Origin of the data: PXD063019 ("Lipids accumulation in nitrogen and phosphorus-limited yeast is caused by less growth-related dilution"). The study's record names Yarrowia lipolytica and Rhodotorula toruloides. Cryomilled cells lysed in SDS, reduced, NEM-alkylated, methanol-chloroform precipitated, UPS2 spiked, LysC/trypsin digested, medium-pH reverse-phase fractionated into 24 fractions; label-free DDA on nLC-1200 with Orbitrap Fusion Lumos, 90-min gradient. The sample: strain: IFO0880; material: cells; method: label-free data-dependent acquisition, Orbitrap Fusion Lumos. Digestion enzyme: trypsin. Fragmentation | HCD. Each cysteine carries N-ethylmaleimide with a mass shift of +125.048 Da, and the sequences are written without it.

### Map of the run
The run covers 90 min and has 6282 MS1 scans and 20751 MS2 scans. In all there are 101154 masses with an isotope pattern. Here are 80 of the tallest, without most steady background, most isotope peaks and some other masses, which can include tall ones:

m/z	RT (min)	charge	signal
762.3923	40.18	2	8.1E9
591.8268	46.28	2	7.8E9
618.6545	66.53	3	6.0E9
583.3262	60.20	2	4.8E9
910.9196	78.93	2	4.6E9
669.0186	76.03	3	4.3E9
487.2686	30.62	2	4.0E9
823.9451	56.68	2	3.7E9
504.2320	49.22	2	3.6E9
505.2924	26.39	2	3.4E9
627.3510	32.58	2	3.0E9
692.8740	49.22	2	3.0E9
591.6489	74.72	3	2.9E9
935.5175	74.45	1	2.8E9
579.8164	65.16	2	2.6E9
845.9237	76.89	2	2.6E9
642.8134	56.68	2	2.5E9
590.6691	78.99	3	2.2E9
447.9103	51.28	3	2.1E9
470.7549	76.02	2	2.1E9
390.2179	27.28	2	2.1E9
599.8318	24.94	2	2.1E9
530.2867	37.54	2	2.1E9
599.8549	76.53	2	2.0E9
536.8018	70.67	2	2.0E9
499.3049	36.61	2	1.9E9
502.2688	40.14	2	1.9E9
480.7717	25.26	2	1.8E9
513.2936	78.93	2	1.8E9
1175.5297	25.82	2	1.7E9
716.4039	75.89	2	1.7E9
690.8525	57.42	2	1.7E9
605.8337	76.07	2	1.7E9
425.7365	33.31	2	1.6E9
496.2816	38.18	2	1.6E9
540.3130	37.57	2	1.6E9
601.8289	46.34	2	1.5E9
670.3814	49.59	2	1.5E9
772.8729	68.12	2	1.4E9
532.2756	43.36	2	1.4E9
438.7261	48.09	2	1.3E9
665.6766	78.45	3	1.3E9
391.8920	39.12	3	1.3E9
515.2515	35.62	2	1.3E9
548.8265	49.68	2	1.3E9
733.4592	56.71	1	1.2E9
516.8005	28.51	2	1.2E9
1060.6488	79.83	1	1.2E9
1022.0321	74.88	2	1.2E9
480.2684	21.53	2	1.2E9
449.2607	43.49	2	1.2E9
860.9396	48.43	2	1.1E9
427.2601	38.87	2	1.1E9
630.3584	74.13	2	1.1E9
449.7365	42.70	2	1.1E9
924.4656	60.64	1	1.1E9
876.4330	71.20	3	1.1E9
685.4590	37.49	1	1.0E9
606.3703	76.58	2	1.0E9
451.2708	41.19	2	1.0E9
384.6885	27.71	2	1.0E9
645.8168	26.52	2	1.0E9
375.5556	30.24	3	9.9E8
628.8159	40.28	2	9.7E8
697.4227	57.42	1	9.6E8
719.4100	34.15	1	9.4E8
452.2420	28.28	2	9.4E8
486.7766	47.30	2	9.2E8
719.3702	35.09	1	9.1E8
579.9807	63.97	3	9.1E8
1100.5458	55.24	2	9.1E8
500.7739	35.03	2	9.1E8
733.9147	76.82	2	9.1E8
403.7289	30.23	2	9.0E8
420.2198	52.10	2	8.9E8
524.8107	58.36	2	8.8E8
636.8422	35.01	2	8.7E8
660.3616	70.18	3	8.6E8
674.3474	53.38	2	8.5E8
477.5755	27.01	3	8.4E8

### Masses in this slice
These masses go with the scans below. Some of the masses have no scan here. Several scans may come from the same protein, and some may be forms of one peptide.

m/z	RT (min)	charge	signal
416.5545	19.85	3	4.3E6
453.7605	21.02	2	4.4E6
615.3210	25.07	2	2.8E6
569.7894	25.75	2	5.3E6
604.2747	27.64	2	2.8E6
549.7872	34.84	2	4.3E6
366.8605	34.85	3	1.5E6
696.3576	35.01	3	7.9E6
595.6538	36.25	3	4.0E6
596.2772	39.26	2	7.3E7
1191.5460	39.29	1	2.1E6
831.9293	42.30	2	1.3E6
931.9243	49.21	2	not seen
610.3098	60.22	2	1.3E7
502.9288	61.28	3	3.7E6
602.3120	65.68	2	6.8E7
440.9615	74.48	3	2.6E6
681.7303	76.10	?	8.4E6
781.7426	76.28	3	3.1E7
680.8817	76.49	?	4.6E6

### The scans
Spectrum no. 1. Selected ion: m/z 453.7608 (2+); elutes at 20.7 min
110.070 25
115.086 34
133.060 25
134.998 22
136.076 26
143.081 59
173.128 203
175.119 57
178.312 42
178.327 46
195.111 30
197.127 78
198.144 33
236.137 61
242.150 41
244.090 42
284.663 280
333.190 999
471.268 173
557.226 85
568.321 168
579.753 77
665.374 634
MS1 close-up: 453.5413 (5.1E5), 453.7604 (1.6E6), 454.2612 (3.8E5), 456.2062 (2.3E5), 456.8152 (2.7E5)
Assignment: AAVPPPGAAR
Estimated confidence: firm
Could also be: none found
From: NADH-ubiquinone oxidoreductase 78 kDa subunit, mitochondrial (FGENESH: predicted gene_3.235, A0A0K3CAL9)
Labelled peaks: y1 (175.119) | y5 (471.268) | y5^2 (236.137) | y6 (568.321) | y6^2 (284.663) | y7 (665.374) | y7^2 (333.190) | b2 (143.081) | b3 (242.150) | a2 (115.086) | int. PP (195.111) | int. VP (197.127)

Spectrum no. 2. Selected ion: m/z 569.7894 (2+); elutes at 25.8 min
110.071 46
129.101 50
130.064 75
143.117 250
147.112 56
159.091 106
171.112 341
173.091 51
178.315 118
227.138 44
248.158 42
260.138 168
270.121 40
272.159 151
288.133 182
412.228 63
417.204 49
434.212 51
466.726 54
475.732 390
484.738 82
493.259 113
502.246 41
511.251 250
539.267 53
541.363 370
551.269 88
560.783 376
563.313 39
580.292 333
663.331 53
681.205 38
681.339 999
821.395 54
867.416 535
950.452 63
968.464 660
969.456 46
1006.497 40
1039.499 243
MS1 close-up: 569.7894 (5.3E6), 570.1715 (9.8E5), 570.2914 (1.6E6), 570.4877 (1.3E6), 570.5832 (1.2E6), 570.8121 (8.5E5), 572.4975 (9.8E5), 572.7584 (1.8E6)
Assignment: VATWTSGSTTK
Estimated confidence: firm
Could also be: none found
From: Uncharacterized protein (AAT19DRAFT_13177, A0A2T0ADR8)
Labelled peaks: y1 (147.112) | y2 (248.158) | y5 (493.259) | y6 (580.292) | y7 (681.339) | y8 (867.416) | y8^2 (434.212) | y9 (968.464) | y9^2 (484.738) | y10 (1039.499) | b2 (171.112) | b3 (272.159) | y1-H2O (129.101) | y7-H2O (663.331) | y9-H2O (950.452) | y9-H2O^2 (475.732) | y10-H2O^2 (511.251) | a2 (143.117) | prec-H2O^2 (560.783) | int. AT (173.091) | int. TW-CO (260.138) | int. TW-H2O (270.121) | int. TW (288.133) | immonium W (159.091)

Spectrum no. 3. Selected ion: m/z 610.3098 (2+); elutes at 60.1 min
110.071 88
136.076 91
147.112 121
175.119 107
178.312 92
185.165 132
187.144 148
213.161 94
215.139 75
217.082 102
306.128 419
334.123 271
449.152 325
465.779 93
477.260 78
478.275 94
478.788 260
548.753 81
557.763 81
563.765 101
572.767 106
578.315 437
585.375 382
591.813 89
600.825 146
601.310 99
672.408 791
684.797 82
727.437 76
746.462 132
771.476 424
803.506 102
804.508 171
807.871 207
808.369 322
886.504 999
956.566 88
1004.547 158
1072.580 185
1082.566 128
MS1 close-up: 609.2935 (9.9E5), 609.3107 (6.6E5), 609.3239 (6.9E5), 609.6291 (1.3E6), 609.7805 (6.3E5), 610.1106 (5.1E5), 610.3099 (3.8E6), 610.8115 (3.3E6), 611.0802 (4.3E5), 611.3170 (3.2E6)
Assignment: M(ox)WDVSPTLVR
Estimated confidence: firm
Could also be: none found
From: NADH-ubiquinone oxidoreductase 78 kDa subunit, mitochondrial (FGENESH: predicted gene_3.235, A0A0K3CAL9)
Labelled peaks: y1 (175.119) | y5 (585.375) | y6 (672.408) | y7 (771.476) | y8 (886.504) | y9 (1072.580) | b2 (334.123) | b3 (449.152) | a2 (306.128) | prec-CH4SO^2 (578.315) | prec-H2O^2 (601.310) | int. LV-CO (185.165) | int. TL-CO (187.144) | int. LV (213.161) | int. TL (215.139)

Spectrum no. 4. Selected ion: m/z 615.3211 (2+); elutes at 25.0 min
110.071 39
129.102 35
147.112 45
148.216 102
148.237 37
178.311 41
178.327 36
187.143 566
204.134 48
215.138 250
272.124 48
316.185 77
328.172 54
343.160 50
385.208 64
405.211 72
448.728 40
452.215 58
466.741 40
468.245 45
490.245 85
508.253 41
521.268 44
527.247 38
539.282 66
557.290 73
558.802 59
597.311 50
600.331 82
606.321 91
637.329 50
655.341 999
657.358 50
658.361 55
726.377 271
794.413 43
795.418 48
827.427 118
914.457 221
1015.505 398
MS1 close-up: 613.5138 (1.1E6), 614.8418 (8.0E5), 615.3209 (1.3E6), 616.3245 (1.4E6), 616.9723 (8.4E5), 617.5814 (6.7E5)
Assignment: unknown

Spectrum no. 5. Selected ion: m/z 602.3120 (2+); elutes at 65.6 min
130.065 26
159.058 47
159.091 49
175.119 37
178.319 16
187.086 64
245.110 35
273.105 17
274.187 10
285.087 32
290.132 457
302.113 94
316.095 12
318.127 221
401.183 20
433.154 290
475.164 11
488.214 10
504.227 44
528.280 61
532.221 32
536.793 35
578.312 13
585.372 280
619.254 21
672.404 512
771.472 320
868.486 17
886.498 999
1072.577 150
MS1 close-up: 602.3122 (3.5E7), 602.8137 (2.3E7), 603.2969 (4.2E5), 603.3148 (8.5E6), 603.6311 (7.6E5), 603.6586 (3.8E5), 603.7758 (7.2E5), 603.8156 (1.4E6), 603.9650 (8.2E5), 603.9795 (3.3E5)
Compared with scan 3, the neutral mass is about 16.00 Da lighter. Shared peaks include that scan's y1, y5, y6, y7, y8 and y9. Shifted by that mass: that scan's b2 to 318.127, b3 to 433.154.
Assignment: MWDVSPTLVR
Estimated confidence: firm
Could also be: none found
From: NADH-ubiquinone oxidoreductase 78 kDa subunit, mitochondrial (FGENESH: predicted gene_3.235, A0A0K3CAL9)
Labelled peaks: y1 (175.119) | y2 (274.187) | y5 (585.372) | y6 (672.404) | y7 (771.472) | y8 (886.498) | y9 (1072.577) | y9^2 (536.793) | b2 (318.127) | b3 (433.154) | b4 (532.221) | b5 (619.254) | y8-H2O (868.486) | y9-NH3^2 (528.280) | a2 (290.132) | a4 (504.227) | int. WD (302.113) | int. WDV (401.183) | int. WDVS (488.214) | immonium W (159.091)

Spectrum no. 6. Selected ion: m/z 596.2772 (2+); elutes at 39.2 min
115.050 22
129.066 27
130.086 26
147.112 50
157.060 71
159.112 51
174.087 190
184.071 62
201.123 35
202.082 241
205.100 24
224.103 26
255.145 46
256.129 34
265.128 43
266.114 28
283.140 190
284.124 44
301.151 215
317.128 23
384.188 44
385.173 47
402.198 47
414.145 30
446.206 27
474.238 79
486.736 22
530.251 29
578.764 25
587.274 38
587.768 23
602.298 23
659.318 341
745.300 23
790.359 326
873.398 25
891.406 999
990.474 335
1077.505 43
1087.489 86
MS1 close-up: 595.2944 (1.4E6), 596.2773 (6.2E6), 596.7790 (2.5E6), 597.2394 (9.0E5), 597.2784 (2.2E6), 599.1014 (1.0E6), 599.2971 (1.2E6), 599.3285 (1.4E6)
Assignment: NSVTMGQCVK
Estimated confidence: firm
Could also be: none found
From: NADH-ubiquinone oxidoreductase 78 kDa subunit, mitochondrial (FGENESH: predicted gene_3.235, A0A0K3CAL9)
Labelled peaks: y1 (147.112) | y3 (474.238) | y4 (602.298) | y5 (659.318) | y6 (790.359) | y7 (891.406) | y7^2 (446.206) | y8 (990.474) | y9 (1077.505) | b2 (202.082) | b3 (301.151) | b4 (402.198) | y1-NH3 (130.086) | y7-H2O (873.398) | y8-H2O^2 (486.736) | y9-H2O^2 (530.251) | b2-H2O (184.071) | b3-H2O (283.140) | b3-NH3 (284.124) | b4-H2O (384.188) | b4-NH3 (385.173) | a2 (174.087) | prec-H2O^2 (587.274) | prec-NH3^2 (587.768) | int. VT (201.123) | int. MGQ (317.128) | int. GQC (414.145)

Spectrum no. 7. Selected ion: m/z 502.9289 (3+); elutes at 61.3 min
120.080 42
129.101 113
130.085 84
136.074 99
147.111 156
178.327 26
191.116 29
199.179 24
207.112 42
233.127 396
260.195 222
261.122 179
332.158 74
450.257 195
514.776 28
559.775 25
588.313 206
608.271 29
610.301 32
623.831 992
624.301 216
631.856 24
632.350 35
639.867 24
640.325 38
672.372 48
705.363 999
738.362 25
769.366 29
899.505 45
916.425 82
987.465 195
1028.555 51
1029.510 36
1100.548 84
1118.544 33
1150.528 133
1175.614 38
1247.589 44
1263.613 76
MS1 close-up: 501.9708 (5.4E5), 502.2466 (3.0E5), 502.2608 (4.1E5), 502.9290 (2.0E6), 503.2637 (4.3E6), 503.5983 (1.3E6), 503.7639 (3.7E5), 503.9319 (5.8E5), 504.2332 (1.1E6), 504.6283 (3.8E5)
Assignment: PYAFEARPWELK
Estimated confidence: firm
Could also be: none found
From: NADH-ubiquinone oxidoreductase 78 kDa subunit, mitochondrial (FGENESH: predicted gene_3.235, A0A0K3CAL9)
Labelled peaks: y1 (147.111) | y2 (260.195) | y5 (672.372) | y7 (899.505) | y7^2 (450.257) | y8 (1028.555) | y8^2 (514.776) | y9 (1175.614) | y9^2 (588.313) | y10^2 (623.831) | y11^2 (705.363) | b2 (261.122) | b3 (332.158) | b5 (608.271) | b9 (1118.544) | b9^2 (559.775) | b10 (1247.589) | b10^2 (624.301) | y1-H2O (129.101) | y1-NH3 (130.085) | b9-H2O (1100.548) | a2 (233.127) | immonium F (120.080) | immonium Y (136.074)

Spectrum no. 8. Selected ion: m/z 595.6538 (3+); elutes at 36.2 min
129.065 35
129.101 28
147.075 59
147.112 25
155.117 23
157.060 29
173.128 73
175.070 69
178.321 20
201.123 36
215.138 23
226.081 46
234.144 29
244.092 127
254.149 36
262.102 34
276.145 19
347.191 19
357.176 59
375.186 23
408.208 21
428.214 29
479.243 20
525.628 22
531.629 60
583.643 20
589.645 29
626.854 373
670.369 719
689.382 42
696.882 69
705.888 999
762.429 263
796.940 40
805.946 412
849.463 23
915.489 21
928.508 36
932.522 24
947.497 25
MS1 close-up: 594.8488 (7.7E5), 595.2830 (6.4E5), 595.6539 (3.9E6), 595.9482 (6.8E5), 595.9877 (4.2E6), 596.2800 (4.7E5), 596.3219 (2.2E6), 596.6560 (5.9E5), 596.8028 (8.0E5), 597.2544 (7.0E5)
Assignment: SSSLASPARPAAPLASSSK
Estimated confidence: firm
Could also be: none found
From: Uncharacterized protein (AAT19DRAFT_13177, A0A2T0ADR8)
Labelled peaks: y1 (147.112) | y2 (234.144) | y4 (408.208) | y5 (479.243) | y7 (689.382) | y10 (928.508) | y13^2 (626.854) | y14^2 (670.369) | y15^2 (705.888) | y16^2 (762.429) | y17^2 (805.946) | y18^2 (849.463) | b2 (175.070) | b3 (262.102) | b4 (375.186) | y1-H2O (129.101) | y15-H2O^2 (696.882) | y17-H2O^2 (796.940) | b2-H2O (157.060) | b3-H2O (244.092) | b4-H2O (357.176) | b5-H2O (428.214) | a2 (147.075) | a4 (347.191) | prec-H2O^3 (589.645) | int. SL-CO (173.128) | int. SL (201.123)

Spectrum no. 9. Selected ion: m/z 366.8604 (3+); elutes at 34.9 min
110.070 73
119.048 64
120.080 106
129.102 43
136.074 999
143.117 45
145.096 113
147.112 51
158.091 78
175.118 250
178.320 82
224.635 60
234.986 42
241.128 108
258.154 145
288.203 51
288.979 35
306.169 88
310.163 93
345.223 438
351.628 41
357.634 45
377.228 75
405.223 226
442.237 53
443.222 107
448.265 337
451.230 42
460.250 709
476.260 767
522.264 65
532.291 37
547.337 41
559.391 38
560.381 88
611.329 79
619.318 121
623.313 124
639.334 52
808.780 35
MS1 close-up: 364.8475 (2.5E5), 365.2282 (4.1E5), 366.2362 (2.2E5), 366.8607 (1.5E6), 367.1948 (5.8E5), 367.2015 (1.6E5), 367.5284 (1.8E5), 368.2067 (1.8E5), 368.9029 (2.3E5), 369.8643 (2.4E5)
Assignment: TRFAYDGLR
Estimated confidence: firm
Could also be: none found
From: NADH-ubiquinone oxidoreductase 78 kDa subunit, mitochondrial (FGENESH: predicted gene_3.235, A0A0K3CAL9)
Labelled peaks: y1 (175.118) | y2 (288.203) | y3 (345.223) | y4 (460.250) | y5 (623.313) | b2 (258.154) | b3 (405.223) | b4 (476.260) | y1-NH3 (158.091) | y4-H2O (442.237) | y4-NH3 (443.222) | b2-NH3 (241.128) | a3 (377.228) | a4 (448.265) | immonium F (120.080) | immonium Y (136.074)

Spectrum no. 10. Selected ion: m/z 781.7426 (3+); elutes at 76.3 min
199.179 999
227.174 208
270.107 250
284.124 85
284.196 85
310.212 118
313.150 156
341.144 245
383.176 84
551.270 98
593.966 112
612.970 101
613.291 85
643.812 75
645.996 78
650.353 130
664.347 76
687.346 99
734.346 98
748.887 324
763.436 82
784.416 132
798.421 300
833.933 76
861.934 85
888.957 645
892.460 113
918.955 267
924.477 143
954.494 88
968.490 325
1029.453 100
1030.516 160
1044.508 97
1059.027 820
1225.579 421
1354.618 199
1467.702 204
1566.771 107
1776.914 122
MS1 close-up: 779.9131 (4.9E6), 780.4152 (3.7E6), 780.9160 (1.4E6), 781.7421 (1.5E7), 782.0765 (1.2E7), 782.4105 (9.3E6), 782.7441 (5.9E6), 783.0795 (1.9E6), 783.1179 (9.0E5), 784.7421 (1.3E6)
Assignment: no reliable match

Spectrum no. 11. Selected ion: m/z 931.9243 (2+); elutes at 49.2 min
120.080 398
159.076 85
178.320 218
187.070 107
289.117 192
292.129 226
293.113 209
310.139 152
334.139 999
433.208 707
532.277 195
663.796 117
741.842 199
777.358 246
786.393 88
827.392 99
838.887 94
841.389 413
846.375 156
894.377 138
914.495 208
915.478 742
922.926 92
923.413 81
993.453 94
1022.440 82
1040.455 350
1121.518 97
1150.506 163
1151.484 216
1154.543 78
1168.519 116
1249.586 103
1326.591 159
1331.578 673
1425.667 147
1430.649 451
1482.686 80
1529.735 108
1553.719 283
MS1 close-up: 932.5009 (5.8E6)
Assignment: DAFVVYQGHHGDVGAQY
Estimated confidence: firm
Could also be: none found
From: NADH-ubiquinone oxidoreductase 78 kDa subunit, mitochondrial (FGENESH: predicted gene_3.235, A0A0K3CAL9)
Labelled peaks: y2 (310.139) | y8 (846.375) | y10 (1040.455) | y11 (1168.519) | y12 (1331.578) | y13 (1430.649) | y14 (1529.735) | y15^2 (838.887) | b2 (187.070) | b3 (334.139) | b4 (433.208) | b5 (532.277) | b10 (1154.543) | b12 (1326.591) | b12^2 (663.796) | b13 (1425.667) | b14 (1482.686) | b14^2 (741.842) | b15 (1553.719) | b15^2 (777.358) | b16^2 (841.389) | y2-H2O (292.129) | y2-NH3 (293.113) | y10-H2O (1022.440) | y11-H2O (1150.506) | y11-NH3 (1151.484) | a2 (159.076) | prec-H2O^2 (922.926) | prec-NH3^2 (923.413) | immonium F (120.080)

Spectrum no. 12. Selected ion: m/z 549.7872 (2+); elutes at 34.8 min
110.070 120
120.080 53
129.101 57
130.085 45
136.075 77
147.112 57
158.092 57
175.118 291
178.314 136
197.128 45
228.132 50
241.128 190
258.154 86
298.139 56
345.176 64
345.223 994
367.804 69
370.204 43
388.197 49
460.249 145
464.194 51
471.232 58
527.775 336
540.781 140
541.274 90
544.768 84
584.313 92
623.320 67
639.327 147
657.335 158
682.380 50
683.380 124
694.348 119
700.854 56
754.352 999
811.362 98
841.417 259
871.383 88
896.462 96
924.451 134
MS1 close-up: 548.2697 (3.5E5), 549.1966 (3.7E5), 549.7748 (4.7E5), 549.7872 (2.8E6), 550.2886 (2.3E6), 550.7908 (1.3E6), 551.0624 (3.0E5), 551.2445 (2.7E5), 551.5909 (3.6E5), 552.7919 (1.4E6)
The same neutral mass as scan 9, in a different charge state and at about the same time. Recurring here: that scan's b2, y1, y3, y4 and y5.
Assignment: TRFAYDGLR
Estimated confidence: firm
Could also be: none found
From: NADH-ubiquinone oxidoreductase 78 kDa subunit, mitochondrial (FGENESH: predicted gene_3.235, A0A0K3CAL9)
Labelled peaks: y1 (175.118) | y3 (345.223) | y4 (460.249) | y5 (623.320) | y6 (694.348) | y7 (841.417) | b2 (258.154) | b5 (639.327) | b6 (754.352) | b7 (811.362) | b8 (924.451) | y1-NH3 (158.092) | b2-NH3 (241.128) | b3-NH3 (388.197) | a8 (896.462) | prec-H2O^2 (540.781) | prec-NH3^2 (541.274) | immonium F (120.080) | immonium Y (136.075)

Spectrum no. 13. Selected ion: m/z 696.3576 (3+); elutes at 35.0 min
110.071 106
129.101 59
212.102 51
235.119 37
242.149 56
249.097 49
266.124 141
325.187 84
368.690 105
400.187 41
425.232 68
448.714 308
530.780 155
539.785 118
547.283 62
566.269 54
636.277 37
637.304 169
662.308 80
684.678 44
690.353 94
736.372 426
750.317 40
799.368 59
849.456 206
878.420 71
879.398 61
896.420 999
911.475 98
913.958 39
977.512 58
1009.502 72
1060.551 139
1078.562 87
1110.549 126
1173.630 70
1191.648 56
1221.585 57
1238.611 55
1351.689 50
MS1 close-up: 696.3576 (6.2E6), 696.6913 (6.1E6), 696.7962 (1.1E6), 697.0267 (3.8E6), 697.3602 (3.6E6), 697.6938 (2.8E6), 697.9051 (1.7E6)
Assignment: HQTQAAVLQTIPHDSQANK
Estimated confidence: firm
Could also be: none found
From: Uncharacterized protein (AAT19DRAFT_13177, A0A2T0ADR8)
Labelled peaks: y5 (547.283) | y6 (662.308) | y7 (799.368) | y7^2 (400.187) | y8 (896.420) | y8^2 (448.714) | y9 (1009.502) | y10 (1110.549) | y11 (1238.611) | y12 (1351.689) | y17^2 (911.475) | b2 (266.124) | b5 (566.269) | b6 (637.304) | b7 (736.372) | b7^2 (368.690) | b8 (849.456) | b8^2 (425.232) | b9 (977.512) | b10 (1078.562) | b10^2 (539.785) | b11 (1191.648) | b17^2 (913.958) | y1-H2O (129.101) | y8-NH3 (879.398) | y11-NH3 (1221.585) | b2-NH3 (249.097) | b10-H2O (1060.551) | b10-H2O^2 (530.780) | b11-H2O (1173.630) | prec-H2O^3 (690.353) | int. PH (235.119) | int. LQ (242.149) | immonium H (110.071)

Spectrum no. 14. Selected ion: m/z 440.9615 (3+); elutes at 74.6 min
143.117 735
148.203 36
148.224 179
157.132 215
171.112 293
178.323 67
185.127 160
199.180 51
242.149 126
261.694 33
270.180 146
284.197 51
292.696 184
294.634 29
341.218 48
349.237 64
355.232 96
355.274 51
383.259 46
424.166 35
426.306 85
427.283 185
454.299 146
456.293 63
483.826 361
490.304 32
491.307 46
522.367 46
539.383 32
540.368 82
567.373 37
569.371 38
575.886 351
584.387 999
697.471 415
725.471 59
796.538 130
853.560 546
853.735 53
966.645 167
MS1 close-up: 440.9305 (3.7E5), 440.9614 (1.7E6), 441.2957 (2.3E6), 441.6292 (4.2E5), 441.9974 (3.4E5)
Assignment: AVALLGVLPAIRK
Estimated confidence: firm
Could also be: none found
From: RHTO0S15e01508g1_1 (RHTO0S_15e01508g, A0A061BCQ8)
Labelled peaks: y5 (584.387) | y5^2 (292.696) | y6 (697.471) | y6^2 (349.237) | y7 (796.538) | y8 (853.560) | y8^2 (427.283) | y9 (966.645) | y9^2 (483.826) | y10^2 (540.368) | y11^2 (575.886) | b2 (171.112) | b3 (242.149) | b4 (355.232) | y11-NH3^2 (567.373) | a2 (143.117) | int. AL-CO (157.132) | int. AL (185.127) | int. LGV (270.180) | int. VAL (284.197)

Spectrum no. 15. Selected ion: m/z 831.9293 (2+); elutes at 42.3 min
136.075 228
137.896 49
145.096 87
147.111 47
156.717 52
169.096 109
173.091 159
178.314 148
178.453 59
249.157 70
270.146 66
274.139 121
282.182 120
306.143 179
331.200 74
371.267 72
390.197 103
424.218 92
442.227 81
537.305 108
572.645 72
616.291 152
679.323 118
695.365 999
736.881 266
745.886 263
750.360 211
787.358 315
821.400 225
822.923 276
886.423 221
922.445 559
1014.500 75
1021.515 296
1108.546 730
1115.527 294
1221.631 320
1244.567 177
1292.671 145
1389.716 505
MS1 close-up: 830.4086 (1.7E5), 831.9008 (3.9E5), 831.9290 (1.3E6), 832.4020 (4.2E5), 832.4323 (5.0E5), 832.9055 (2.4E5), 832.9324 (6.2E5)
Assignment: TATPALSVTAASSSSPSK
Estimated confidence: firm
Could also be: none found
From: Uncharacterized protein (AAT19DRAFT_13177, A0A2T0ADR8)
Labelled peaks: y1 (147.111) | y3 (331.200) | y7 (679.323) | y8 (750.360) | y9 (821.400) | y10 (922.445) | y11 (1021.515) | y12 (1108.546) | y13 (1221.631) | y14 (1292.671) | y15 (1389.716) | y15^2 (695.365) | y16^2 (745.886) | b2 (173.091) | b3 (274.139) | b5 (442.227) | y16-H2O^2 (736.881) | b5-H2O (424.218) | b6-H2O (537.305) | a2 (145.096) | prec-H2O^2 (822.923) | int. PA (169.096) | int. ATP (270.146) | int. PAL (282.182)

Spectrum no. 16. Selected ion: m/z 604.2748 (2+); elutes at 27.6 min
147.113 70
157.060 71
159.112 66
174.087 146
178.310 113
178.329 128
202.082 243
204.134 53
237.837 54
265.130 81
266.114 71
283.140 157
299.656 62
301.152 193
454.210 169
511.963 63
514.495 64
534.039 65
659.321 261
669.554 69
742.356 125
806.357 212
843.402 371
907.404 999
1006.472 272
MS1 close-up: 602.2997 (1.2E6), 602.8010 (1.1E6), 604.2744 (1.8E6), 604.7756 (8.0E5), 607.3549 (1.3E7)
Relative to scan 6, this peptide measures about 16.00 Da heavier. Shared peaks include that scan's b2, b3, y1 and y5. Shifted by that mass, divided by the ion's charge: that scan's y6 to 806.357, y7 to 907.404, y7^2 to 454.210, y8 to 1006.472.
Assignment: NSVTM(ox)GQCVK
Estimated confidence: firm
Could also be: none found
From: NADH-ubiquinone oxidoreductase 78 kDa subunit, mitochondrial (FGENESH: predicted gene_3.235, A0A0K3CAL9)
Labelled peaks: y1 (147.113) | y5 (659.321) | y6 (806.357) | y7 (907.404) | y7^2 (454.210) | y8 (1006.472) | b2 (202.082) | b3 (301.152) | y6-CH4SO (742.356) | y7-CH4SO (843.402) | b3-H2O (283.140) | a2 (174.087)

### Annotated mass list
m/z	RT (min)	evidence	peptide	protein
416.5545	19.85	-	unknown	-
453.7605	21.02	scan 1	AAVPPPGAAR	NADH-ubiquinone oxidoreductase 78 kDa subunit, mitochondrial (A0A0K3CAL9)
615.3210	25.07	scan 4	unknown	-
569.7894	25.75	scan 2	VATWTSGSTTK	Uncharacterized protein (A0A2T0ADR8)
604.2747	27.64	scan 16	NSVTM(ox)GQCVK	NADH-ubiquinone oxidoreductase 78 kDa subunit, mitochondrial (A0A0K3CAL9)
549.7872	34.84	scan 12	TRFAYDGLR	NADH-ubiquinone oxidoreductase 78 kDa subunit, mitochondrial (A0A0K3CAL9)
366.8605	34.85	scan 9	TRFAYDGLR	NADH-ubiquinone oxidoreductase 78 kDa subunit, mitochondrial (A0A0K3CAL9)
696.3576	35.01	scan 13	HQTQAAVLQTIPHDSQANK	Uncharacterized protein (A0A2T0ADR8)
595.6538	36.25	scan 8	SSSLASPARPAAPLASSSK	Uncharacterized protein (A0A2T0ADR8)
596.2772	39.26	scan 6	NSVTMGQCVK	NADH-ubiquinone oxidoreductase 78 kDa subunit, mitochondrial (A0A0K3CAL9)
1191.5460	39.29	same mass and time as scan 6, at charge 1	NSVTMGQCVK	NADH-ubiquinone oxidoreductase 78 kDa subunit, mitochondrial (A0A0K3CAL9)
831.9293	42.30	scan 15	TATPALSVTAASSSSPSK	Uncharacterized protein (A0A2T0ADR8)
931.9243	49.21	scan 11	DAFVVYQGHHGDVGAQY	NADH-ubiquinone oxidoreductase 78 kDa subunit, mitochondrial (A0A0K3CAL9)
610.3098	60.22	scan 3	M(ox)WDVSPTLVR	NADH-ubiquinone oxidoreductase 78 kDa subunit, mitochondrial (A0A0K3CAL9)
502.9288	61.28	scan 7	PYAFEARPWELK	NADH-ubiquinone oxidoreductase 78 kDa subunit, mitochondrial (A0A0K3CAL9)
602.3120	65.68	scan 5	MWDVSPTLVR	NADH-ubiquinone oxidoreductase 78 kDa subunit, mitochondrial (A0A0K3CAL9)
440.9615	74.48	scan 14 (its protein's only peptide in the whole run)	AVALLGVLPAIRK	RHTO0S15e01508g1_1 (A0A061BCQ8) (rests on one peptide)
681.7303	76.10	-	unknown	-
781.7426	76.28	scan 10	unknown	-
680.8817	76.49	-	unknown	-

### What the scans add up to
- Scans 1, 3, 5, 6, 7, 9, 11, 12 and 16: 6 peptides of NADH-ubiquinone oxidoreductase 78 kDa subunit, mitochondrial (FGENESH: predicted gene_3.235, A0A0K3CAL9). These scans cover residues 266-277, 321-329, 594-610, 639-648, 677-686 and 740-749 of its 778 residues.
- Scans 2, 8, 13 and 15: 4 peptides of Uncharacterized protein (AAT19DRAFT_13177, A0A2T0ADR8). These scans cover residues 315-333, 406-423, 548-558 and 1161-1179 of its 1405 residues.